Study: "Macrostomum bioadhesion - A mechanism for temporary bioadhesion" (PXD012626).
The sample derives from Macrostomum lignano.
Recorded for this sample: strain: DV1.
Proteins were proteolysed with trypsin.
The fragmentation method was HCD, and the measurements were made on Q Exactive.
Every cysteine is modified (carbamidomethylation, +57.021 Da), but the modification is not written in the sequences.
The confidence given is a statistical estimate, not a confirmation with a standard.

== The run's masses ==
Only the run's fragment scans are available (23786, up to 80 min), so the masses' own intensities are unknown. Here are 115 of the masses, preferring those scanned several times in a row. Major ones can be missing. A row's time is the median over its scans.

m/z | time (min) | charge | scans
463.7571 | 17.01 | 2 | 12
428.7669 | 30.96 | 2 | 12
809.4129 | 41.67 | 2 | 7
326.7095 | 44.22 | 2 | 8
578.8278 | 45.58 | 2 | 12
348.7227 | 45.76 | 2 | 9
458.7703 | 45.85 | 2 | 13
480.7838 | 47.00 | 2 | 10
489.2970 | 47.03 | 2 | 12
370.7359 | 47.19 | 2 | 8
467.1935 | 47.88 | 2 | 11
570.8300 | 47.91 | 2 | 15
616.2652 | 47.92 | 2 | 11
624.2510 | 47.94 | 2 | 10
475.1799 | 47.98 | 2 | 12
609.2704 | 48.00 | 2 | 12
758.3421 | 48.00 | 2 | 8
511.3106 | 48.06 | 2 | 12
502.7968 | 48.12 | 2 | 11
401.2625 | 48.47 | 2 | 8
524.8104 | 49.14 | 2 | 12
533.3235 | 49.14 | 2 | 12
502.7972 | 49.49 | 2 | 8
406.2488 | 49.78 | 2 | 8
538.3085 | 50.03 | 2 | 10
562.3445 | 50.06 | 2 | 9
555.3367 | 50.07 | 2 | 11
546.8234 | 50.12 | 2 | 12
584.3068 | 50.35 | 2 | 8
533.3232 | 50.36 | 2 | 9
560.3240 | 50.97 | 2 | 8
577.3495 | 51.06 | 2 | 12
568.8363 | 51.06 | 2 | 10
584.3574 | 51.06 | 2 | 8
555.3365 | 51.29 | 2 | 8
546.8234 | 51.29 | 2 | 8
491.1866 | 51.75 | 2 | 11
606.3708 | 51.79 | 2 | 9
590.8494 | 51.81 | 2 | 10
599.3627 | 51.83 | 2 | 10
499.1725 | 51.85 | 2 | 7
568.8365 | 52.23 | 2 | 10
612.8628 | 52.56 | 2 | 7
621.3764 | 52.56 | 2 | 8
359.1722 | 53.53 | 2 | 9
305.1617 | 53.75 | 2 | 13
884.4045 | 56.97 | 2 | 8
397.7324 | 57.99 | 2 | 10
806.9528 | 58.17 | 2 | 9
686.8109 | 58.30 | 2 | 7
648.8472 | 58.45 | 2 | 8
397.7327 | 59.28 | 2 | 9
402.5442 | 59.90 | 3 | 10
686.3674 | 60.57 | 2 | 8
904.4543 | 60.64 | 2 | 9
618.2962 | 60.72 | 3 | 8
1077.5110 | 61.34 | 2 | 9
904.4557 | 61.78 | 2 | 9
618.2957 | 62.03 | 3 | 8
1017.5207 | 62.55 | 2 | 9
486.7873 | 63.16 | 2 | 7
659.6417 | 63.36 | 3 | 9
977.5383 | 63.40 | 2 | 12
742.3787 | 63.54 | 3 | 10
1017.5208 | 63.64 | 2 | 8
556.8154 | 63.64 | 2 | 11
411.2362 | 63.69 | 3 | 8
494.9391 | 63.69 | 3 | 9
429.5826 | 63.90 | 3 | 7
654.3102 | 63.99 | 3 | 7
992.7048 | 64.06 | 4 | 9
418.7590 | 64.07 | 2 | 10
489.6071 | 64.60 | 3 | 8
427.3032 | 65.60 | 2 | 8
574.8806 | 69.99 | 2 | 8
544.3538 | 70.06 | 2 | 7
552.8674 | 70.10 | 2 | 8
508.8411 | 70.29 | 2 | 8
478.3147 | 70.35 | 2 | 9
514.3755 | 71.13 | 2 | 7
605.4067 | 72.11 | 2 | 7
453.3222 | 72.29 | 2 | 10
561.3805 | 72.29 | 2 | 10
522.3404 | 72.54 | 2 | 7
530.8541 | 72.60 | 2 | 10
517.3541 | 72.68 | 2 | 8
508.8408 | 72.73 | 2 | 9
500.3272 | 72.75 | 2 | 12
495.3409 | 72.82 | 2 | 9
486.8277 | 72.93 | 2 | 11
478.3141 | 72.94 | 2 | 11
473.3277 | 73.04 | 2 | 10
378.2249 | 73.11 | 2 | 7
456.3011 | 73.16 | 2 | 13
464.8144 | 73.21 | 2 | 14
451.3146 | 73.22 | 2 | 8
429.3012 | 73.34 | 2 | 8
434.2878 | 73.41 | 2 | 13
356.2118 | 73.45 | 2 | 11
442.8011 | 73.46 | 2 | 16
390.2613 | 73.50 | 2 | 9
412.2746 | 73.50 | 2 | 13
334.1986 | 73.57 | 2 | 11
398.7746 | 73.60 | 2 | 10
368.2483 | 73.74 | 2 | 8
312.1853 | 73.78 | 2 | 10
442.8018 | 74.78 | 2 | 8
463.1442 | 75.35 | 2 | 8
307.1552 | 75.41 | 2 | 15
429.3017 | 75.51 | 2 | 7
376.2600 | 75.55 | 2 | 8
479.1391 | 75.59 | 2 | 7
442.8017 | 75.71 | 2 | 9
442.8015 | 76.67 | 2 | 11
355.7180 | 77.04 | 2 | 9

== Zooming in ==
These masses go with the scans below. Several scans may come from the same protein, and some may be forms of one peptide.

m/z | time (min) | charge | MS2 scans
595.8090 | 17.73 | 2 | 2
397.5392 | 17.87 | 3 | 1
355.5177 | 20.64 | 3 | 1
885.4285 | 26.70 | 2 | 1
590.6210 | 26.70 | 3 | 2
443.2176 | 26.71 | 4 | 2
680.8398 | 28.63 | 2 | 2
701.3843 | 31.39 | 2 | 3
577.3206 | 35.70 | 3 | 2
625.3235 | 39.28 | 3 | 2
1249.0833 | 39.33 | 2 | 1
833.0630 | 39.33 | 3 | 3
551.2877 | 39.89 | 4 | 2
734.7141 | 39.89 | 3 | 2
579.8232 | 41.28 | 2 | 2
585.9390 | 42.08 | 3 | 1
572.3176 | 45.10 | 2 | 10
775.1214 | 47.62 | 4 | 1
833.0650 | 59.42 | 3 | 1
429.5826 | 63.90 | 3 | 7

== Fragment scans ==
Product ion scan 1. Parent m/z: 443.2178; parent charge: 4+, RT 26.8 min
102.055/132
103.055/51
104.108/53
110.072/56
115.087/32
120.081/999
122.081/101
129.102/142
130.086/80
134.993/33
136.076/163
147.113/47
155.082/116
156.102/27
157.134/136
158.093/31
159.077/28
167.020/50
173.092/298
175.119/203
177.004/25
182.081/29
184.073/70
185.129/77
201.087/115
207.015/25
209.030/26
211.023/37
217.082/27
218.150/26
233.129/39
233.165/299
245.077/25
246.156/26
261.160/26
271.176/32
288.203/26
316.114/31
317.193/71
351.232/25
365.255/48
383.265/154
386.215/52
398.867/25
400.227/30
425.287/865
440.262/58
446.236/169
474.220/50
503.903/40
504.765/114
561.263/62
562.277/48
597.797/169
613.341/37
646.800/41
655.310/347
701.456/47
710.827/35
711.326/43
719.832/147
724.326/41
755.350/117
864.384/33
Fragment ions: 175.12 (y1 +R); 246.16 (y2 +A); 317.19 (y3 +A); 446.24 (y4 +E); 561.26 (y5 +D); 724.33 (y6 +Y); 504.77 (y8^2+ +RK); 562.28 (y9^2+ +D); 597.80 (y10^2+ +A); 398.87 (y10^3+); 655.31 (y11^2+ +D); 719.83 (y12^2+ +E); 755.35 (y13^2+ +A); 503.90 (y13^3+); 261.16 (b2 +FI); 158.09 (y1-NH3); 646.80 (y11-NH3^2+); 710.83 (y12-H2O^2+); 711.33 (y12-NH3^2+); 233.17 (a2); 157.13 (int IA-CO); 173.09 (int AE-CO); 185.13 (int IA); 201.09 (int AE); 217.08 (int ED-CO); 245.08 (int ED); 316.11 (int AED); 102.06 (imm(E)); 120.08 (imm(F)); 136.08 (imm(Y))
Candidates:
1. FIAEDADRKYDEAAR: confident
Source protein: Tropomyosin (A0A1I8HY95)

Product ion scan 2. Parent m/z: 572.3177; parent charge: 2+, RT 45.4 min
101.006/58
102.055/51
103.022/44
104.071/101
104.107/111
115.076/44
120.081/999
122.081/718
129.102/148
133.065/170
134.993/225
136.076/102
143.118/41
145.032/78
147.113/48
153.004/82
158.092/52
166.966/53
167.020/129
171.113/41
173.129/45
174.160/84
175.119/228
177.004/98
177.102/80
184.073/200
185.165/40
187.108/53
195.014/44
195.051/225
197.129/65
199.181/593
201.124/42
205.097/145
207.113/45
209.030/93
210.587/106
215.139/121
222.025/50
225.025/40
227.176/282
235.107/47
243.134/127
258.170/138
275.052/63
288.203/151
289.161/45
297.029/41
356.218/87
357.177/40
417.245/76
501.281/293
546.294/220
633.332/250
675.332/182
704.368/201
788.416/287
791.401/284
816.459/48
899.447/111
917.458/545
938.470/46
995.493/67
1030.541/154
Fragment ions: 175.12 (y1 +R); 288.20 (y2 +L); 417.25 (y3 +E); 546.29 (y4 +E); 675.33 (y5 +E); 788.42 (y6 +L); 917.46 (y7 +E); 1030.54 (y8 +L); 227.18 (b2 +IL); 356.22 (b3 +E); 158.09 (y1-NH3); 899.45 (y7-H2O); 199.18 (a2); 102.06 (imm(E))
Candidates:
1. ILELEEELR: confident
Source protein: Tropomyosin (A0A1I8HY95)

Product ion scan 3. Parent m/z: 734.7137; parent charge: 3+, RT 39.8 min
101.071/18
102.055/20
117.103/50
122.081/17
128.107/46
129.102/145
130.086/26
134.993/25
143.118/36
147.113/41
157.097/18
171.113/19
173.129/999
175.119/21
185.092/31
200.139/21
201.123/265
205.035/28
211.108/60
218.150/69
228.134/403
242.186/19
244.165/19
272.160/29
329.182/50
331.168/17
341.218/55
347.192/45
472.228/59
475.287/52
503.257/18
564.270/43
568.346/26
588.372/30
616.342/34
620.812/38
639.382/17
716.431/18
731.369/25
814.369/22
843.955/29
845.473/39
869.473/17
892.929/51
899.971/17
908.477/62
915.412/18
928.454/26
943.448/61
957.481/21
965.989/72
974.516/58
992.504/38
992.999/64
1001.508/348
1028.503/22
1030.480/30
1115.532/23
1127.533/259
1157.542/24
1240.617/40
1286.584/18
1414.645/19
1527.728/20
Fragment ions: 147.11 (y1 +K); 218.15 (y2 +A); 347.19 (y3 +E); 475.29 (y4 +K); 588.37 (y5 +L); 716.43 (y6 +Q); 845.47 (y7 +E); 974.52 (y8 +E); 843.96 (y14^2+); 908.48 (y15^2+ +E); 965.99 (y16^2+ +D); 1001.51 (y17^2+ +A); 201.12 (b2 +SI); 272.16 (b3 +A); 1115.53 (b10); 993.00 (b17^2+); 129.10 (y1-H2O); 130.09 (y1-NH3); 200.14 (y2-H2O); 329.18 (y3-H2O); 957.48 (y8-NH3); 899.97 (y15-NH3^2+); 992.50 (y17-H2O^2+); 173.13 (a2); 244.17 (a3); 242.19 (int LK); 101.07 (imm(Q)); 102.06 (imm(E))
Candidates:
1. SIADEERVNTLEEQLKEAK: probable
2. SIADDERINTLEEQLKEAK: unlikely
Source protein: Tropomyosin (A0A1I8HY95)
Likely interfering peptide: VQLPSPDDIAQER [z=2] - 175.12 (y1); 228.13 (b2); 341.22 (b3); 503.26 (y4); 616.34 (y5); 731.37 (y6); 943.45 (y8); 1030.48 (y9); 1127.53 (y10); 1240.62 (y11)

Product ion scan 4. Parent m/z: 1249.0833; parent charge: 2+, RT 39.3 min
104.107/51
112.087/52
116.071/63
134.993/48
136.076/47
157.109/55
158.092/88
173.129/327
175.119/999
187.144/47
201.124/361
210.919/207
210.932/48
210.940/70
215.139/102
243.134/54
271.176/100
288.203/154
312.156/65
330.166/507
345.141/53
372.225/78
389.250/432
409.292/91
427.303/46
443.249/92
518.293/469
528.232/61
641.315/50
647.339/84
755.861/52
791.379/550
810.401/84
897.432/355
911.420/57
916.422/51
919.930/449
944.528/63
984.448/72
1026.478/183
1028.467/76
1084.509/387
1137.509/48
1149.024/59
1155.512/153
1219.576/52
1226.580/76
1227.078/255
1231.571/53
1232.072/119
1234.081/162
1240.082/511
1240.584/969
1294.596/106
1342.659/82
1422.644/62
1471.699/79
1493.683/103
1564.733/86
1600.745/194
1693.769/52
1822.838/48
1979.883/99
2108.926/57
Fragment ions: 175.12 (y1 +R); 288.20 (y2 +I); 389.25 (y3 +T); 518.29 (y4 +E); 647.34 (y5 +E); 810.40 (y6 +Y); 897.43 (y7 +S); 1026.48 (y8 +E); 1155.51 (y9 +E); 755.86 (y12^2+ +AQR); 791.38 (y13^2+ +A); 919.93 (y15^2+ +QE); 984.45 (y16^2+ +E); 1084.51 (y18^2+ +IS); 1149.02 (y19^2+ +E); 201.12 (b2 +SL); 330.17 (b3 +E); 443.25 (b4 +I); 916.42 (b8); 1342.66 (b12); 1471.70 (b13 +E); 1600.75 (b14 +E); 1979.88 (b17 +SYE); 2108.93 (b18 +E); 157.11 (y1-H2O); 158.09 (y1-NH3); 271.18 (y2-NH3); 372.23 (y3-NH3); 1137.51 (y9-H2O); 1294.60 (y10-NH3); 1422.64 (y11-NH3); 1493.68 (y12-NH3); 1564.73 (y13-NH3); 1693.77 (y14-NH3); 911.42 (y15-NH3^2+); 312.16 (b3-H2O); 641.32 (b6-H2O); 173.13 (a2); 1240.08 (p-H2O^2+); 1240.58 (p-NH3^2+); 187.14 (int TI-CO); 215.14 (int TI); 243.13 (int LE); 345.14 (int SEQ); 112.09 (imm(R-NH3)); 136.08 (imm(Y))
Candidates:
1. SLEISEQEAAQREESYEETIR: probable
Source protein: Tropomyosin (A0A1I8HY95)

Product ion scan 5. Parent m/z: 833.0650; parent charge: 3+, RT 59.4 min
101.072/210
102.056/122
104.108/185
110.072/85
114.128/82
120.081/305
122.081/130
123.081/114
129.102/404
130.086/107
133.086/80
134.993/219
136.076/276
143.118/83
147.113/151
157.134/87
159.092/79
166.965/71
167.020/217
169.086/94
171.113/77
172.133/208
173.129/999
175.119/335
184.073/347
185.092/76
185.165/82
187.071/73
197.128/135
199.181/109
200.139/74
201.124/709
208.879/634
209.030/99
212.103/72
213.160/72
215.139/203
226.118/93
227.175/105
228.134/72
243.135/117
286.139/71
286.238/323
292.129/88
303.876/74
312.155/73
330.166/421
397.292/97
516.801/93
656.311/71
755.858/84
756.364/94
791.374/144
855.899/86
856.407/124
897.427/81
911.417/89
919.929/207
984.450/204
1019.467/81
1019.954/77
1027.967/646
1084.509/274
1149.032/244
Same neutral mass as scan 4, in a different charge state, but 20 min later. Shared peaks include scan 4's y1, y7, y12^2+, y13^2+, y15^2+, y16^2+, y18^2+ and y19^2+.
Fragment ions: 175.12 (y1 +R); 897.43 (y7); 656.31 (y10^2+ +REE); 755.86 (y12^2+ +AQ); 791.37 (y13^2+ +A); 855.90 (y14^2+ +E); 919.93 (y15^2+ +Q); 984.45 (y16^2+ +E); 1027.97 (y17^2+ +S); 1084.51 (y18^2+ +I); 1149.03 (y19^2+ +E); 201.12 (b2 +SL); 330.17 (b3 +E); 911.42 (y15-NH3^2+); 312.16 (b3-H2O); 173.13 (a2); 197.13 (int TI-H2O); 215.14 (int TI); 243.14 (int LE); 101.07 (imm(Q)); 102.06 (imm(E)); 136.08 (imm(Y)); 756.36 (y12^2+ M+1); 856.41 (y14^2+ M+1)
Candidates:
1. SLEISEQEAAQREESYEETIR: confident
Source protein: Tropomyosin (A0A1I8HY95)

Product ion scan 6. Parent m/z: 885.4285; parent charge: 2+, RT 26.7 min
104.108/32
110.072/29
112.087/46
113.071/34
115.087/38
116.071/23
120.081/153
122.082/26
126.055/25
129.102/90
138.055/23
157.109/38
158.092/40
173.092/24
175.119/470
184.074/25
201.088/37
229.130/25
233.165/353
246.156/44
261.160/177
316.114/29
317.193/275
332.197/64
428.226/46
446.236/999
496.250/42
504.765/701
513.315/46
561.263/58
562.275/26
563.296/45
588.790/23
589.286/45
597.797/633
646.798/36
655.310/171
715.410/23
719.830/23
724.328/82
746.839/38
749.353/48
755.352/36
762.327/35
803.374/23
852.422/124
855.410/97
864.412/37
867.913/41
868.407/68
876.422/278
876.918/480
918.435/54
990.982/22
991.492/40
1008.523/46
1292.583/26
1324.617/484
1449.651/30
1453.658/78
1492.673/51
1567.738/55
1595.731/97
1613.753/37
Same neutral mass as scan 1, in a different charge state and at about the same time. The peaks in common include that scan's y5, y6, y8^2+, y9^2+, y10^2+, y11^2+, y12^2+ and y13^2+.
Fragment ions: 175.12 (y1 +R); 246.16 (y2 +A); 317.19 (y3 +A); 446.24 (y4 +E); 561.26 (y5 +D); 724.33 (y6 +Y); 852.42 (y7 +K); 1008.52 (y8 +R); 504.77 (y8^2+); 562.28 (y9^2+ +D); 597.80 (y10^2+ +A); 655.31 (y11^2+ +D); 719.83 (y12^2+ +E); 755.35 (y13^2+ +A); 261.16 (b2 +FI); 332.20 (b3 +A); 762.33 (b7); 918.44 (b8 +R); 1324.62 (b11 +KYD); 1453.66 (b12 +E); 1595.73 (b14 +AA); 157.11 (y1-H2O); 158.09 (y1-NH3); 229.13 (y2-NH3); 428.23 (y4-H2O); 991.49 (y8-NH3); 496.25 (y8-NH3^2+); 588.79 (y10-H2O^2+); 589.29 (y10-NH3^2+); 1292.58 (y11-NH3); 646.80 (y11-NH3^2+); 1492.67 (y13-NH3); 746.84 (y13-NH3^2+); 803.37 (y14-NH3^2+); 233.17 (a2); 1567.74 (a14); 876.42 (p-H2O^2+); 876.92 (p-NH3^2+); 173.09 (int AE-CO); 201.09 (int AE); 316.11 (int AED); 563.30 (int DRKY); 112.09 (imm(R-NH3)); 120.08 (imm(F))
Candidates:
1. FIAEDADRKYDEAAR: confident
Source protein: Tropomyosin (A0A1I8HY95)

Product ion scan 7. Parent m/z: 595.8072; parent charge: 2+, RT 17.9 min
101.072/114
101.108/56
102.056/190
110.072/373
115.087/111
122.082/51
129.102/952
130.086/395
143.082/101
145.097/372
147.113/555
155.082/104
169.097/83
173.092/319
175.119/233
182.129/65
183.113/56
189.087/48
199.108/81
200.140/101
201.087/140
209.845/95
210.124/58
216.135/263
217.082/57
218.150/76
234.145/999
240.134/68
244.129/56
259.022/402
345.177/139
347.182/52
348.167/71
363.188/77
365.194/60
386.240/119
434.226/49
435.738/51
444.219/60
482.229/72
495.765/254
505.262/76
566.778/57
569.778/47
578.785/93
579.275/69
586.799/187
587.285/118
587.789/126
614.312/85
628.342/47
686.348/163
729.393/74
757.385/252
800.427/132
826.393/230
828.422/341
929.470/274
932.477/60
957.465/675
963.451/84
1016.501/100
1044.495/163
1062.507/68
Fragment ions: 147.11 (y1 +K); 234.15 (y2 +S); 363.19 (y3 +E); 434.23 (y4 +A); 505.26 (y5 +A); 495.77 (y9^2+); 201.09 (b2 +AE); 444.22 (b4 +SR); 686.35 (b6 +LE); 757.39 (b7 +A); 828.42 (b8 +A); 957.47 (b9 +E); 1044.50 (b10 +S); 129.10 (y1-H2O); 130.09 (y1-NH3); 216.14 (y2-H2O); 345.18 (y3-H2O); 244.13 (y5-H2O^2+); 365.19 (y7-H2O^2+); 173.09 (a2); 729.39 (a7); 800.43 (a8); 929.47 (a9); 1016.50 (a10); 586.80 (p-H2O^2+); 115.09 (int AA-CO); 143.08 (int AA); 189.09 (int ES-CO); 217.08 (int ES); 101.11 (imm(K)); 102.06 (imm(E))
Candidates:
1. AESRLEAAESK: confident
Source protein: Tropomyosin (A0A1I8HY95)

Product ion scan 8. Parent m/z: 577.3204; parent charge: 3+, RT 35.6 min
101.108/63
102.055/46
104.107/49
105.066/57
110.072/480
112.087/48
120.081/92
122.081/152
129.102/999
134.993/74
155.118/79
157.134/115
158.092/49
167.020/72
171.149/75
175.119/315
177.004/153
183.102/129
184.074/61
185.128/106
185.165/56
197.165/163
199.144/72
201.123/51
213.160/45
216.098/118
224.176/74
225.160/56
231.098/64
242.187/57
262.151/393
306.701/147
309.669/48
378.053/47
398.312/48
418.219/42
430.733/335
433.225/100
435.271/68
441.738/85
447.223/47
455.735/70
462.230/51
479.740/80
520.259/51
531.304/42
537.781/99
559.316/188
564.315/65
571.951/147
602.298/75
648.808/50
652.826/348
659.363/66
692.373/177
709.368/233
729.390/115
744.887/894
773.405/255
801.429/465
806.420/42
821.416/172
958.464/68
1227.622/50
Fragment ions: 175.12 (y1 +R); 262.15 (y2 +S); 462.23 (y4 +AE); 309.67 (y5^2+ +R); 430.73 (y7^2+ +LE); 537.78 (y9^2+ +VD); 602.30 (y10^2+ +E); 652.83 (y11^2+ +T); 709.37 (y12^2+ +I); 744.89 (y13^2+ +A); 801.43 (y14^2+ +L); 242.19 (b2 +KL); 158.09 (y1-NH3); 958.46 (y8-NH3); 224.18 (b2-H2O); 225.16 (b2-NH3); 101.11 (a1); 157.13 (int LA-CO); 185.13 (int LA); 231.10 (int TE); 102.06 (imm(E)); 112.09 (imm(R-NH3))
Candidates:
1. KLAITEVDLERAESR: confident
Source protein: Tropomyosin (A0A1I8HY95)

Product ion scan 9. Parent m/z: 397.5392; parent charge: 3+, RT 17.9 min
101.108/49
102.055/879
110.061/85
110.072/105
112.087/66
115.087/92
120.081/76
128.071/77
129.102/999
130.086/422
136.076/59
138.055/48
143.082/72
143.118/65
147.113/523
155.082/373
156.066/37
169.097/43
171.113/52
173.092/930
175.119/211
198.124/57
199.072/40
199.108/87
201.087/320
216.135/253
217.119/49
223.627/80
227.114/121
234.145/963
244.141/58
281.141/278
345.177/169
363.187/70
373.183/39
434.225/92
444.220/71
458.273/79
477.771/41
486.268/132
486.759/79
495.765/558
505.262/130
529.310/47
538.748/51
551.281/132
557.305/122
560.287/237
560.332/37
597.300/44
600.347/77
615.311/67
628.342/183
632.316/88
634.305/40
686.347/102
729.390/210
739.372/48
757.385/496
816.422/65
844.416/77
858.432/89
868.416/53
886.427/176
Same neutral mass as scan 7, in a different charge state and at about the same time. Recurring here: that scan's b6, b7, y1, y2, y3, y4, y5 and y9^2+.
Fragment ions: 147.11 (y1 +K); 234.15 (y2 +S); 363.19 (y3 +E); 434.23 (y4 +A); 505.26 (y5 +A); 634.31 (y6 +E); 495.77 (y9^2+ +SRL); 560.29 (y10^2+ +E); 201.09 (b2 +AE); 444.22 (b4 +SR); 557.31 (b5 +L); 686.35 (b6 +E); 757.39 (b7 +A); 129.10 (y1-H2O); 130.09 (y1-NH3); 216.14 (y2-H2O); 217.12 (y2-NH3); 345.18 (y3-H2O); 486.76 (y9-H2O^2+); 551.28 (y10-H2O^2+); 739.37 (b7-H2O); 173.09 (a2); 529.31 (a5); 729.39 (a7); 115.09 (int AA-CO); 143.08 (int AA); 244.14 (int SR); 373.18 (int ESR); 486.27 (int ESRL); 101.11 (imm(K)); 102.06 (imm(E)); 112.09 (imm(R-NH3))
Candidates:
1. AESRLEAAESK: confident
Source protein: Tropomyosin (A0A1I8HY95)

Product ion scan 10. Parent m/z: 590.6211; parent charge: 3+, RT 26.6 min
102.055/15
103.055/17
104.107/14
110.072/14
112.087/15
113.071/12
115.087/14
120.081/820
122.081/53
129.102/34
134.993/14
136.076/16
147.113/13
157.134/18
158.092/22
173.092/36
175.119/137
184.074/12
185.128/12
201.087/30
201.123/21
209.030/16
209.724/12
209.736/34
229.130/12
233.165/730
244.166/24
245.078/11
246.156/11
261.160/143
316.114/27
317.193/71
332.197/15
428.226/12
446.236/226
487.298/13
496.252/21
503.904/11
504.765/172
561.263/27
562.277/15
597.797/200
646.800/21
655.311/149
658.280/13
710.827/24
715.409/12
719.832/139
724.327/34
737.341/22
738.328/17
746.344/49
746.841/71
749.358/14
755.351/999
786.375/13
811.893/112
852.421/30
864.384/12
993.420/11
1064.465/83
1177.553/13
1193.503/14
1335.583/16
Same neutral mass as scan 1, in a different charge state and at about the same time. The peaks in common include scan 1's y6, y8^2+, y9^2+, y10^2+, y11^2+, y12^2+, y13^2+ and y13^3+.
Fragment ions: 175.12 (y1 +R); 246.16 (y2 +A); 317.19 (y3 +A); 446.24 (y4 +E); 561.26 (y5 +D); 724.33 (y6 +Y); 852.42 (y7 +K); 504.77 (y8^2+ +R); 562.28 (y9^2+ +D); 597.80 (y10^2+ +A); 655.31 (y11^2+ +D); 719.83 (y12^2+ +E); 755.35 (y13^2+ +A); 503.90 (y13^3+); 811.89 (y14^2+ +I); 261.16 (b2 +FI); 332.20 (b3 +A); 158.09 (y1-NH3); 229.13 (y2-NH3); 428.23 (y4-H2O); 496.25 (y8-NH3^2+); 1177.55 (y10-NH3); 646.80 (y11-NH3^2+); 710.83 (y12-H2O^2+); 746.34 (y13-H2O^2+); 746.84 (y13-NH3^2+); 233.17 (a2); 157.13 (int IA-CO); 173.09 (int AE-CO); 185.13 (int IA); 201.09 (int AE); 245.08 (int ED); 316.11 (int AED); 102.06 (imm(E)); 112.09 (imm(R-NH3)); 120.08 (imm(F)); 136.08 (imm(Y))
Candidates:
1. FIAEDADRKYDEAAR: confident
Source protein: Tropomyosin (A0A1I8HY95)

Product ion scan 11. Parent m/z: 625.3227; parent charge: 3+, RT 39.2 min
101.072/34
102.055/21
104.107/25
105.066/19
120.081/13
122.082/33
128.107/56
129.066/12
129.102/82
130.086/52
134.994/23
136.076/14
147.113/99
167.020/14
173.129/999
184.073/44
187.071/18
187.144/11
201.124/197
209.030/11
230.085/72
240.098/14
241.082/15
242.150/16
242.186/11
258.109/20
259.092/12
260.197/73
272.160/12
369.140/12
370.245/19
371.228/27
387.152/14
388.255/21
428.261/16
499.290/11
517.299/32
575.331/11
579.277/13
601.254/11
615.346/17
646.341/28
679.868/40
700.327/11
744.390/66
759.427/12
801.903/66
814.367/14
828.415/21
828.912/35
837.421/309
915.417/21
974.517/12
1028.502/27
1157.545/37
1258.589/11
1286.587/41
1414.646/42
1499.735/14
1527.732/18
Against scan 3, the neutral mass is about 328.17 Da lighter. Shared peaks include scan 3's b2, b3 and y1. Moved by the same mass, divided by the ion's charge: scan 3's y5 to 260.20 (y2 here), y6 to 388.26 (y3 here), y7 to 517.30 (y4 here), y8 to 646.34 (y5 here), y14^2+ to 679.87 (y11^2+ here).
Fragment ions: 147.11 (y1 +K); 260.20 (y2 +L); 388.26 (y3 +Q); 517.30 (y4 +E); 646.34 (y5 +E); 759.43 (y6 +L); 974.52 (y8 +NT); 615.35 (y10^2+ +RV); 679.87 (y11^2+ +E); 744.39 (y12^2+ +E); 801.90 (y13^2+ +D); 837.42 (y14^2+ +A); 201.12 (b2 +SI); 272.16 (b3 +A); 129.10 (y1-H2O); 130.09 (y1-NH3); 242.19 (y2-H2O); 370.25 (y3-H2O); 371.23 (y3-NH3); 499.29 (y4-H2O); 828.42 (y14-H2O^2+); 828.91 (y14-NH3^2+); 173.13 (a2); 187.07 (int AD); 240.10 (int EQ-H2O); 241.08 (int EE-H2O); 242.15 (int QL); 258.11 (int EQ); 259.09 (int EE); 369.14 (int EEQ-H2O); 387.15 (int EEQ); 101.07 (imm(Q)); 102.06 (imm(E))
Candidates:
1. SIADEERVNTLEEQLK: confident
Source protein: Tropomyosin (A0A1I8HY95)

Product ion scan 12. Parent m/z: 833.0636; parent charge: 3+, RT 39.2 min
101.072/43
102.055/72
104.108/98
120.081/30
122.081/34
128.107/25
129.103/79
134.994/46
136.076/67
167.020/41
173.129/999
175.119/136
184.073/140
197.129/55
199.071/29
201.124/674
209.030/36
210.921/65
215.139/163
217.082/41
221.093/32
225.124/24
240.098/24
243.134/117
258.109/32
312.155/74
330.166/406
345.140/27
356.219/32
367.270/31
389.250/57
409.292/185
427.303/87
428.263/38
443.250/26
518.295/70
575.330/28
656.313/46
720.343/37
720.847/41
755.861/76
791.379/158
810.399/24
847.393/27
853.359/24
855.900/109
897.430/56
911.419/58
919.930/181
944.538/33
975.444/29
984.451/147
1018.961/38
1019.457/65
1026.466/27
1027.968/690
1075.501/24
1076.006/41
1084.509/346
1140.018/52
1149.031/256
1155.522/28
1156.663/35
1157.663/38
Same precursor as scan 5, but 20 min earlier. Recurring here: that scan's y12^2+, y13^2+, y14^2+, y15^2+, y16^2+, y17^2+, y18^2+ and y19^2+.
Fragment ions: 175.12 (y1 +R); 389.25 (y3 +TI); 518.30 (y4 +E); 810.40 (y6 +YE); 897.43 (y7 +S); 1026.47 (y8 +E); 1155.52 (y9 +E); 656.31 (y10^2+ +R); 720.34 (y11^2+ +Q); 755.86 (y12^2+ +A); 791.38 (y13^2+ +A); 855.90 (y14^2+ +E); 919.93 (y15^2+ +Q); 984.45 (y16^2+ +E); 1027.97 (y17^2+ +S); 1084.51 (y18^2+ +I); 1149.03 (y19^2+ +E); 201.12 (b2 +SL); 330.17 (b3 +E); 443.25 (b4 +I); 847.39 (y14-NH3^2+); 911.42 (y15-NH3^2+); 975.44 (y16-H2O^2+); 1018.96 (y17-H2O^2+); 1019.46 (y17-NH3^2+); 1075.50 (y18-H2O^2+); 1140.02 (y19-H2O^2+); 312.16 (b3-H2O); 173.13 (a2); 197.13 (int TI-H2O); 199.07 (int SE-H2O); 215.14 (int TI); 217.08 (int SE); 225.12 (int LE-H2O); 240.10 (int EQ-H2O); 243.13 (int LE); 258.11 (int EQ); 345.14 (int SEQ); 356.22 (int LEI); 101.07 (imm(Q)); 102.06 (imm(E)); 136.08 (imm(Y)); 720.85 (y11^2+ M+1); 1076.01 (y18-H2O^2+ M+1)
Candidates:
1. SLEISEQEAAQREESYEETIR: confident
Source protein: Tropomyosin (A0A1I8HY95)

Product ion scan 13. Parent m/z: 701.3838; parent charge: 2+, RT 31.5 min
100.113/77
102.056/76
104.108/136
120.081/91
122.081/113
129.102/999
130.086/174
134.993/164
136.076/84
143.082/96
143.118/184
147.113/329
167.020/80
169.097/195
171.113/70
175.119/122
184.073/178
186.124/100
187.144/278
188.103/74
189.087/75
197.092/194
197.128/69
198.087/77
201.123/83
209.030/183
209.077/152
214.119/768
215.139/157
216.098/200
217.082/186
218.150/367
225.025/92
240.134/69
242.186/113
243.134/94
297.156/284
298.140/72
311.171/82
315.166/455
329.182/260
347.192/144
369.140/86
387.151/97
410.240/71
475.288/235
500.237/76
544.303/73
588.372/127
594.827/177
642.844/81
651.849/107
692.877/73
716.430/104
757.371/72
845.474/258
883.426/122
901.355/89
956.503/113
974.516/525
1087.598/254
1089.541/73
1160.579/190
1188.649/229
Relative to scan 3, this peptide measures about 800.37 Da lighter. Shared peaks include scan 3's y1, y2, y3, y4, y5, y6, y7 and y8. Shifted by that mass: scan 3's b10 to 315.17 (b3 here).
Fragment ions: 147.11 (y1 +K); 218.15 (y2 +A); 347.19 (y3 +E); 475.29 (y4 +K); 588.37 (y5 +L); 716.43 (y6 +Q); 845.47 (y7 +E); 974.52 (y8 +E); 1087.60 (y9 +L); 544.30 (y9^2+); 1188.65 (y10 +T); 594.83 (y10^2+); 651.85 (y11^2+ +N); 214.12 (b2 +VN); 315.17 (b3 +T); 129.10 (y1-H2O); 130.09 (y1-NH3); 201.12 (y2-NH3); 329.18 (y3-H2O); 956.50 (y8-H2O); 642.84 (y11-H2O^2+); 197.09 (b2-NH3); 297.16 (b3-H2O); 298.14 (b3-NH3); 410.24 (b4-H2O); 186.12 (a2); 187.14 (int TL-CO); 188.10 (int NT-CO); 197.13 (int TL-H2O); 198.09 (int NT-H2O); 215.14 (int TL); 216.10 (int NT); 242.19 (int LK); 243.13 (int LE); 369.14 (int EEQ-H2O); 387.15 (int EEQ); 500.24 (int LEEQ); 102.06 (imm(E))
Candidates:
1. VNTLEEQLKEAK: confident
Source protein: Tropomyosin (A0A1I8HY95)

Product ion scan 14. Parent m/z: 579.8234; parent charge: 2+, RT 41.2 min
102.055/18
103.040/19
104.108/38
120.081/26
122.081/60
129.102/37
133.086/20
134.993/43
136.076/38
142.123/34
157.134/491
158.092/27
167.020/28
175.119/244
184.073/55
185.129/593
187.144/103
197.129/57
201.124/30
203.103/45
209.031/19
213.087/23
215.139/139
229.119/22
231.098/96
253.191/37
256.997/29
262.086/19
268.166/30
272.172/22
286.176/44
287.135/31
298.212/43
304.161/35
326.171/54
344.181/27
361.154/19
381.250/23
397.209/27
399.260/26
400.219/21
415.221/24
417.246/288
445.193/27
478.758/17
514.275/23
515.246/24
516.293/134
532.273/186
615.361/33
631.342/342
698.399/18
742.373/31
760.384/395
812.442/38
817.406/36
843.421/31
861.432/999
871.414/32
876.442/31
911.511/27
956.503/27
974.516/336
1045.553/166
Fragment ions: 175.12 (y1 +R); 304.16 (y2 +E); 417.25 (y3 +L); 532.27 (y4 +D); 631.34 (y5 +V); 760.38 (y6 +E); 861.43 (y7 +T); 974.52 (y8 +I); 1045.55 (y9 +A); 185.13 (b2 +LA); 298.21 (b3 +I); 399.26 (b4 +T); 158.09 (y1-NH3); 287.14 (y2-NH3); 400.22 (y3-NH3); 515.25 (y4-NH3); 742.37 (y6-H2O); 843.42 (y7-H2O); 956.50 (y8-H2O); 478.76 (y8-H2O^2+); 514.28 (y9-H2O^2+); 381.25 (b4-H2O); 157.13 (a2); 187.14 (int IT-CO); 197.13 (int IT-H2O); 201.12 (int EV-CO); 203.10 (int TE-CO); 213.09 (int TE-H2O); 215.14 (int IT); 229.12 (int EV); 231.10 (int TE); 268.17 (int AIT-H2O); 286.18 (int AIT); 326.17 (int ITE-H2O); 344.18 (int ITE); 415.22 (int AITE); 445.19 (int TEVD); 102.06 (imm(E))
Candidates:
1. LAITEVDLER: confident
Source protein: Tropomyosin (A0A1I8HY95)

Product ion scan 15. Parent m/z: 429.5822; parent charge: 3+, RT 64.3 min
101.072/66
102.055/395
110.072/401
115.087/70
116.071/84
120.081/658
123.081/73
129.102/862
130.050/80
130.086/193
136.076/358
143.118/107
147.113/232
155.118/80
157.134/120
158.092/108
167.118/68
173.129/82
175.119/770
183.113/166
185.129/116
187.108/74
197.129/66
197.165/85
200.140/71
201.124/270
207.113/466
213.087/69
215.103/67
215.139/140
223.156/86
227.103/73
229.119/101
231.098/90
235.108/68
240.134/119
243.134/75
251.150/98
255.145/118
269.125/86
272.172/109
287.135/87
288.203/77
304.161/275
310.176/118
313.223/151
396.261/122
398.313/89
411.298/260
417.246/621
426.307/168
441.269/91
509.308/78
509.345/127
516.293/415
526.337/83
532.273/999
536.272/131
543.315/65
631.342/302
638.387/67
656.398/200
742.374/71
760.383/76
Compared with scan 14, the neutral mass is about 128.09 Da heavier. Shared peaks include scan 14's y1, y2, y3, y4, y5 and y6. Moved by the same mass: scan 14's b2 to 313.22 (b3 here), b3 to 426.31 (b4 here).
Fragment ions: 175.12 (y1 +R); 304.16 (y2 +E); 417.25 (y3 +L); 532.27 (y4 +D); 631.34 (y5 +V); 760.38 (y6 +E); 313.22 (b3 +KLA); 426.31 (b4 +I); 656.40 (b6 +TE); 158.09 (y1-NH3); 287.14 (y2-NH3); 742.37 (y6-H2O); 509.35 (b5-H2O); 638.39 (b6-H2O); 398.31 (a4); 102.06 (imm(E))
Candidates:
1. KLAITEVDLER: confident
Source protein: Tropomyosin (A0A1I8HY95)

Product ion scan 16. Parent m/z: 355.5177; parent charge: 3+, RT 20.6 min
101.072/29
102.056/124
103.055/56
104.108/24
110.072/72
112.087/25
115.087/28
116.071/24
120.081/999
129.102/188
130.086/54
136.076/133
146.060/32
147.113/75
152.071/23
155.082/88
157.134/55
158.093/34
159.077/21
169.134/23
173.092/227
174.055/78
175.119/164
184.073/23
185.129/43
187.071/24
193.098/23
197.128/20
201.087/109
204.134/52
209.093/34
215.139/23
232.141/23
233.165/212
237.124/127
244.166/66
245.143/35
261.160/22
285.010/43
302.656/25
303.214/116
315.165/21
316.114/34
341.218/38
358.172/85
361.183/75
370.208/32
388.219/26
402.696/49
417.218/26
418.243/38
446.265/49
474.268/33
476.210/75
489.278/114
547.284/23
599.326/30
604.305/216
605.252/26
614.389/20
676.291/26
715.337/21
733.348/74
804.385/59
Relative to scan 10, this peptide measures about 705.31 Da lighter. Recurring here: scan 10's b2. Shifted by that mass, divided by the ion's charge: that scan's y7 to 147.11 (y1 here), y10^2+ to 245.14 (y4^2+ here), y11^2+ to 302.66 (y5^2+ here), y13^2+ to 402.70 (y7^2+ here).
Fragment ions: 147.11 (y1 +K); 303.21 (y2 +R); 418.24 (y3 +D); 489.28 (y4 +A); 245.14 (y4^2+); 604.31 (y5 +D); 302.66 (y5^2+); 733.35 (y6 +E); 804.39 (y7 +A); 402.70 (y7^2+); 261.16 (b2 +FI); 129.10 (y1-H2O); 130.09 (y1-NH3); 715.34 (y6-H2O); 358.17 (y6-H2O^2+); 233.17 (a2); 157.13 (int IA-CO); 159.08 (int DA-CO); 173.09 (int AE-CO); 185.13 (int IA); 187.07 (int DA); 201.09 (int AE); 316.11 (int AED); 102.06 (imm(E)); 112.09 (imm(R-NH3)); 120.08 (imm(F))
Candidates:
1. FIAEDADRK: confident
Source protein: Tropomyosin (A0A1I8HY95)

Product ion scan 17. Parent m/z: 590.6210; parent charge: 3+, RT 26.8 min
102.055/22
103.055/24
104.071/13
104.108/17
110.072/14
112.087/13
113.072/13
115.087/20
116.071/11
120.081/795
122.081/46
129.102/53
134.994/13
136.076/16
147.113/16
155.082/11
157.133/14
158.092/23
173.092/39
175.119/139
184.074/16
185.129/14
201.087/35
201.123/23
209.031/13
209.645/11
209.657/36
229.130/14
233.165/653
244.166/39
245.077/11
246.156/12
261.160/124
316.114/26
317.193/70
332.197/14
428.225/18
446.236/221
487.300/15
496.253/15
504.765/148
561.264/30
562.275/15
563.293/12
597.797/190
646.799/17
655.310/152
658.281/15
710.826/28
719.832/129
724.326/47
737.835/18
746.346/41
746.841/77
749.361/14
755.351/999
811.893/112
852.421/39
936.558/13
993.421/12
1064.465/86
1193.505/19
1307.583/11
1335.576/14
Same precursor as scan 10 and at about the same time. Recurring here: scan 10's y7, y8^2+, y9^2+, y10^2+, y11^2+, y12^2+, y13^2+ and y14^2+.
Fragment ions: 175.12 (y1 +R); 246.16 (y2 +A); 317.19 (y3 +A); 446.24 (y4 +E); 561.26 (y5 +D); 724.33 (y6 +Y); 852.42 (y7 +K); 504.77 (y8^2+ +R); 562.28 (y9^2+ +D); 597.80 (y10^2+ +A); 655.31 (y11^2+ +D); 719.83 (y12^2+ +E); 755.35 (y13^2+ +A); 811.89 (y14^2+ +I); 261.16 (b2 +FI); 332.20 (b3 +A); 158.09 (y1-NH3); 229.13 (y2-NH3); 428.23 (y4-H2O); 496.25 (y8-NH3^2+); 646.80 (y11-NH3^2+); 710.83 (y12-H2O^2+); 746.35 (y13-H2O^2+); 746.84 (y13-NH3^2+); 1307.58 (b11-NH3); 233.17 (a2); 157.13 (int IA-CO); 173.09 (int AE-CO); 185.13 (int IA); 201.09 (int AE); 245.08 (int ED); 316.11 (int AED); 563.29 (int DRKY); 102.06 (imm(E)); 112.09 (imm(R-NH3)); 120.08 (imm(F)); 136.08 (imm(Y))
Candidates:
1. FIAEDADRKYDEAAR: confident
Source protein: Tropomyosin (A0A1I8HY95)

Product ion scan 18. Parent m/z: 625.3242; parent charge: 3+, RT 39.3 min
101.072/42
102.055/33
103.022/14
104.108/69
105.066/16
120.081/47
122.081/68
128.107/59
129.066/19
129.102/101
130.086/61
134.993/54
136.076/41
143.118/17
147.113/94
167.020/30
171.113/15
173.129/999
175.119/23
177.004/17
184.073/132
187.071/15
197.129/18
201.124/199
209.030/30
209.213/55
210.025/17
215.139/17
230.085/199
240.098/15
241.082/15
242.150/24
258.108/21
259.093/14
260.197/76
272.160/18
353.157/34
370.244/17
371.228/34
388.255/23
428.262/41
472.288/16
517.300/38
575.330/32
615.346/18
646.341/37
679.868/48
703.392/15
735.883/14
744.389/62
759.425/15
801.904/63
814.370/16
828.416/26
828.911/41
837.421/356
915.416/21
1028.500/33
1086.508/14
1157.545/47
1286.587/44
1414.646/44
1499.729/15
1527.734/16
The same precursor as scan 11 and at about the same time. The peaks in common include that scan's y4, y5, y6, y10^2+, y11^2+, y12^2+, y13^2+ and y14^2+.
Fragment ions: 147.11 (y1 +K); 260.20 (y2 +L); 388.26 (y3 +Q); 517.30 (y4 +E); 646.34 (y5 +E); 759.43 (y6 +L); 615.35 (y10^2+); 679.87 (y11^2+ +E); 744.39 (y12^2+ +E); 801.90 (y13^2+ +D); 837.42 (y14^2+ +A); 201.12 (b2 +SI); 272.16 (b3 +A); 129.10 (y1-H2O); 130.09 (y1-NH3); 370.24 (y3-H2O); 371.23 (y3-NH3); 735.88 (y12-NH3^2+); 828.42 (y14-H2O^2+); 828.91 (y14-NH3^2+); 173.13 (a2); 187.07 (int AD); 197.13 (int TL-H2O); 215.14 (int TL); 240.10 (int EQ-H2O); 241.08 (int EE-H2O); 242.15 (int QL); 258.11 (int EQ); 259.09 (int EE); 101.07 (imm(Q)); 102.06 (imm(E))
Candidates:
1. SIADEERVNTLEEQLK: confident
Source protein: Tropomyosin (A0A1I8HY95)

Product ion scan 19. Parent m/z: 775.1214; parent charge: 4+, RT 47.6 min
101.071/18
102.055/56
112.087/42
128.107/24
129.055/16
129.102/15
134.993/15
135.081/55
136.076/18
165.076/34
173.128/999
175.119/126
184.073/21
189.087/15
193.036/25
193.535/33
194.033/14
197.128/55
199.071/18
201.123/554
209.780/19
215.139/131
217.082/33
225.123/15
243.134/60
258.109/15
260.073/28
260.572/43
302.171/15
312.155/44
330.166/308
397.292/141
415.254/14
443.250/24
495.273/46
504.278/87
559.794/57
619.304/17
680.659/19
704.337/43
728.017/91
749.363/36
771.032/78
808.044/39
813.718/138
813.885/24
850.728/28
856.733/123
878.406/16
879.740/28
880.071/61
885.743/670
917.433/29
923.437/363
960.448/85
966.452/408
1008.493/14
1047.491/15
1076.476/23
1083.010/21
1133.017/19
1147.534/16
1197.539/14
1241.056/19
Relative to scan 5, the neutral mass is about 600.28 Da heavier. The peaks in common include scan 5's b2, b3 and y1.
Fragment ions: 175.12 (y1 +R); 504.28 (y4 +LSE); 619.30 (y5 +D); 495.27 (y8^2+ +TIR); 559.79 (y9^2+ +E); 749.36 (y12^2+ +SYE); 813.89 (y13^2+ +E); 878.41 (y14^2+ +E); 680.66 (y16^3+ +QR); 704.34 (y17^3+ +A); 728.02 (y18^3+ +A); 771.03 (y19^3+ +E); 813.72 (y20^3+ +Q); 856.73 (y21^3+ +E); 885.74 (y22^3+ +S); 923.44 (y23^3+ +I); 966.45 (y24^3+ +E); 201.12 (b2 +SL); 330.17 (b3 +E); 443.25 (b4 +I); 1047.49 (y17-NH3^2+); 1083.01 (y18-NH3^2+); 1147.53 (y19-NH3^2+); 312.16 (b3-H2O); 173.13 (a2); 302.17 (a3); 415.25 (a4); 189.09 (int SE-CO); 197.13 (int TI-H2O); 199.07 (int SE-H2O); 215.14 (int TI); 217.08 (int SE); 225.12 (int LE-H2O); 243.13 (int LE); 258.11 (int EQ); 101.07 (imm(Q)); 102.06 (imm(E)); 112.09 (imm(R-NH3)); 136.08 (imm(Y))
Candidates:
1. SLEISEQEAAQREESYEETIRDLSER: confident
Source protein: Tropomyosin (A0A1I8HY95)

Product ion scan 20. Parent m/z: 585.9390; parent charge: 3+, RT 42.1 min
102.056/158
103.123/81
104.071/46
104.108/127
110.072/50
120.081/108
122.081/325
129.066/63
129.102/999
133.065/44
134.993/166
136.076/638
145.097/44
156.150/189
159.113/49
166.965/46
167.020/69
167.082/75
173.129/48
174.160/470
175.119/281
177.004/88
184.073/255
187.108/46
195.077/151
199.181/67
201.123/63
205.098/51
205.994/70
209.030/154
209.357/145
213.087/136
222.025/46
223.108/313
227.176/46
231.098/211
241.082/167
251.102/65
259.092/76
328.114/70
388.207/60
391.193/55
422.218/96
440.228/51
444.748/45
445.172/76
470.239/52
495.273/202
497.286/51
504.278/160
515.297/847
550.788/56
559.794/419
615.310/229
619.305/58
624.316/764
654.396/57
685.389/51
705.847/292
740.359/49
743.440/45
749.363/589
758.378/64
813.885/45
Against scan 19, this peptide measures about 1341.66 Da lighter. The peaks in common include that scan's y1, y4, y5, y8^2+, y9^2+, y12^2+ and y13^2+.
Fragment ions: 175.12 (y1 +R); 391.19 (y3 +SE); 504.28 (y4 +L); 619.31 (y5 +D); 388.21 (y6^2+ +R); 444.75 (y7^2+ +I); 495.27 (y8^2+ +T); 559.79 (y9^2+ +E); 624.32 (y10^2+ +E); 705.85 (y11^2+ +Y); 749.36 (y12^2+ +S); 813.89 (y13^2+ +E); 259.09 (b2 +EE); 758.38 (y6-NH3); 550.79 (y9-H2O^2+); 615.31 (y10-H2O^2+); 740.36 (y12-H2O^2+); 241.08 (b2-H2O); 328.11 (b3-H2O); 102.06 (a1); 231.10 (a2); 173.13 (int LS-CO); 201.12 (int LS); 223.11 (int SY-CO); 251.10 (int SY); 136.08 (imm(Y))
Candidates:
1. EESYEETIRDLSER: confident
Source protein: Tropomyosin (A0A1I8HY95)

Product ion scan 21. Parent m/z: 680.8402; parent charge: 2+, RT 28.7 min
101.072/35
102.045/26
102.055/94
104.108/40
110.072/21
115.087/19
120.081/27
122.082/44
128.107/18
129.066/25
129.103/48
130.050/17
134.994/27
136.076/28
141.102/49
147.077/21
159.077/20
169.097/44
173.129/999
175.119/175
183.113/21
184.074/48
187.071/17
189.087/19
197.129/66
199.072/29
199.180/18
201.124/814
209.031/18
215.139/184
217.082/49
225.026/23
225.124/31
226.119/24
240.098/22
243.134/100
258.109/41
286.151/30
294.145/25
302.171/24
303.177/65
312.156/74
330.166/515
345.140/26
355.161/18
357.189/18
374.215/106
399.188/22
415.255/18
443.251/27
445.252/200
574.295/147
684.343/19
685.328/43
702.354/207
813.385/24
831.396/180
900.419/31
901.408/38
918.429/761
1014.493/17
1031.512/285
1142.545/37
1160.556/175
Relative to scan 4, this peptide measures about 1136.49 Da lighter. The peaks in common include that scan's b2, b3, b4 and y1.
Fragment ions: 175.12 (y1 +R); 303.18 (y2 +Q); 374.22 (y3 +A); 445.25 (y4 +A); 574.30 (y5 +E); 702.35 (y6 +Q); 831.40 (y7 +E); 918.43 (y8 +S); 1031.51 (y9 +I); 1160.56 (y10 +E); 201.12 (b2 +SL); 330.17 (b3 +E); 443.25 (b4 +I); 286.15 (y2-NH3); 357.19 (y3-NH3); 684.34 (y6-H2O); 685.33 (y6-NH3); 813.39 (y7-H2O); 900.42 (y8-H2O); 901.41 (y8-NH3); 1014.49 (y9-NH3); 1142.55 (y10-H2O); 183.11 (b2-H2O); 312.16 (b3-H2O); 173.13 (a2); 302.17 (a3); 415.26 (a4); 189.09 (int SE-CO); 199.07 (int SE-H2O); 215.14 (int LE-CO); 217.08 (int SE); 225.12 (int LE-H2O); 240.10 (int EQ-H2O); 243.13 (int LE); 258.11 (int EQ); 345.14 (int SEQ); 101.07 (imm(Q)); 102.06 (imm(E))
Candidates:
1. SLEISEQEAAQR: confident
Source protein: Tropomyosin (A0A1I8HY95)

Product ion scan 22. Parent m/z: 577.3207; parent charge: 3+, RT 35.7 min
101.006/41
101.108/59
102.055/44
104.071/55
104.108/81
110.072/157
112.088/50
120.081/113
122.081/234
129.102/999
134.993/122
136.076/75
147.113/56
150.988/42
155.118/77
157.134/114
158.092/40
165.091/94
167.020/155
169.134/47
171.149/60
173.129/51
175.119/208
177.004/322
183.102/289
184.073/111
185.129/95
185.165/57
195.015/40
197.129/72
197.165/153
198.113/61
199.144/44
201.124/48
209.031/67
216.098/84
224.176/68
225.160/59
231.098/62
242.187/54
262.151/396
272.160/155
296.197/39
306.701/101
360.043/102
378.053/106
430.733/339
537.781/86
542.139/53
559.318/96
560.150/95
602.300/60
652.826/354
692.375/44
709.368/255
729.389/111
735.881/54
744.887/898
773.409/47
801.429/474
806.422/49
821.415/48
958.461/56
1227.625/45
The same precursor as scan 8 and at about the same time. Recurring here: scan 8's y2, y7^2+, y9^2+, y10^2+, y11^2+, y12^2+, y13^2+ and y14^2+.
Fragment ions: 175.12 (y1 +R); 262.15 (y2 +S); 430.73 (y7^2+); 537.78 (y9^2+ +VD); 602.30 (y10^2+ +E); 652.83 (y11^2+ +T); 709.37 (y12^2+ +I); 744.89 (y13^2+ +A); 801.43 (y14^2+ +L); 242.19 (b2 +KL); 158.09 (y1-NH3); 958.46 (y8-NH3); 735.88 (y13-H2O^2+); 224.18 (b2-H2O); 225.16 (b2-NH3); 296.20 (b3-NH3); 101.11 (a1); 157.13 (int LA-CO); 185.13 (int LA); 231.10 (int TE); 102.06 (imm(E)); 112.09 (imm(R-NH3))
Candidates:
1. KLAITEVDLERAESR: confident
Source protein: Tropomyosin (A0A1I8HY95)

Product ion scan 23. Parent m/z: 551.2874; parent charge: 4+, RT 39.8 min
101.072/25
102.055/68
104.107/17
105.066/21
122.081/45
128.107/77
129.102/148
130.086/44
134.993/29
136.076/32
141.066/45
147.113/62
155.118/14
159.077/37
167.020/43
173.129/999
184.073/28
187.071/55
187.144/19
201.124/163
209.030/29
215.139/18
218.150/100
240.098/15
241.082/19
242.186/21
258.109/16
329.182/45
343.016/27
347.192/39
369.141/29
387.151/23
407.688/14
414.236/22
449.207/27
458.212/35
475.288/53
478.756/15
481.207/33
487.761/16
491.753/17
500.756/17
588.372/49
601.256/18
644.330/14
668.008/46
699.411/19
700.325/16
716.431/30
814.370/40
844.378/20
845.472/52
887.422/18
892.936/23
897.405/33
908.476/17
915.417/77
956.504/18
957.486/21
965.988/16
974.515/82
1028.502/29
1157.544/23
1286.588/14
Fragment ions: 147.11 (y1 +K); 218.15 (y2 +A); 347.19 (y3 +E); 475.29 (y4 +K); 588.37 (y5 +L); 716.43 (y6 +Q); 845.47 (y7 +E); 974.52 (y8 +E); 487.76 (y8^2+); 908.48 (y15^2+); 965.99 (y16^2+ +D); 644.33 (y16^3+); 668.01 (y17^3+ +A); 201.12 (b2 +SI); 129.10 (y1-H2O); 130.09 (y1-NH3); 329.18 (y3-H2O); 414.24 (y7-H2O^2+); 956.50 (y8-H2O); 957.49 (y8-NH3); 478.76 (y8-H2O^2+); 173.13 (a2); 159.08 (int AD-CO); 187.07 (int AD); 187.14 (int TL-CO); 215.14 (int TL); 240.10 (int EQ-H2O); 242.19 (int LK); 258.11 (int EQ); 369.14 (int EEQ-H2O); 387.15 (int EEQ); 101.07 (imm(Q)); 102.06 (imm(E))
Candidates:
1. SIADDERINTLEEQLKEAK: possible
2. SIADEERVNTLEEQLKEAK: possible
Source protein: a variant or close relative of Tropomyosin (A0A1I8HY95), if the peptide is right

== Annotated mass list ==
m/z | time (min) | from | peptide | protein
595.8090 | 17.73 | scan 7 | AESRLEAAESK | Tropomyosin (A0A1I8HY95)
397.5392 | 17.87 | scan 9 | AESRLEAAESK | Tropomyosin (A0A1I8HY95)
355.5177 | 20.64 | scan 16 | FIAEDADRK | Tropomyosin (A0A1I8HY95)
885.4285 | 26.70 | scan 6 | FIAEDADRKYDEAAR | Tropomyosin (A0A1I8HY95)
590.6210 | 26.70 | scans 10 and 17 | FIAEDADRKYDEAAR | Tropomyosin (A0A1I8HY95)
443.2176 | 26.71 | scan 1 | FIAEDADRKYDEAAR | Tropomyosin (A0A1I8HY95)
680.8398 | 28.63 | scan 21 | SLEISEQEAAQR | Tropomyosin (A0A1I8HY95)
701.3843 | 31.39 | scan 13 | VNTLEEQLKEAK | Tropomyosin (A0A1I8HY95)
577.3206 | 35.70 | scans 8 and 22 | KLAITEVDLERAESR | Tropomyosin (A0A1I8HY95)
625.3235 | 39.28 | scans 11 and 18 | SIADEERVNTLEEQLK | Tropomyosin (A0A1I8HY95)
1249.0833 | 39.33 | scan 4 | SLEISEQEAAQREESYEETIR | Tropomyosin (A0A1I8HY95)
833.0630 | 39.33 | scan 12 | SLEISEQEAAQREESYEETIR | Tropomyosin (A0A1I8HY95)
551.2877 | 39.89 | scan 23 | SIADDERINTLEEQLKEAK (only a guess) | a variant or close relative of Tropomyosin (A0A1I8HY95), if the peptide is right
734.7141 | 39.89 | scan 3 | SIADEERVNTLEEQLKEAK | Tropomyosin (A0A1I8HY95)
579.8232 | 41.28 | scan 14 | LAITEVDLER | Tropomyosin (A0A1I8HY95)
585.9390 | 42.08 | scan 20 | EESYEETIRDLSER | Tropomyosin (A0A1I8HY95)
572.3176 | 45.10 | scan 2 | ILELEEELR | Tropomyosin (A0A1I8HY95)
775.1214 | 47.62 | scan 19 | SLEISEQEAAQREESYEETIRDLSER | Tropomyosin (A0A1I8HY95)
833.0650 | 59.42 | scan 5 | SLEISEQEAAQREESYEETIR | Tropomyosin (A0A1I8HY95)
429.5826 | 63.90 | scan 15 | KLAITEVDLER | Tropomyosin (A0A1I8HY95)

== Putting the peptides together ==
- Scans 1, 2, 3, 4, 5, 6, 7, 8, 9, 10, 11, 12, 13, 14, 15, 16, 17, 18, 19, 20, 21 and 22: 14 peptides of Tropomyosin (A0A1I8HY95). These scans cover residues 170-234 and 242-267 of its 394 residues. Scan 23 may belong here too.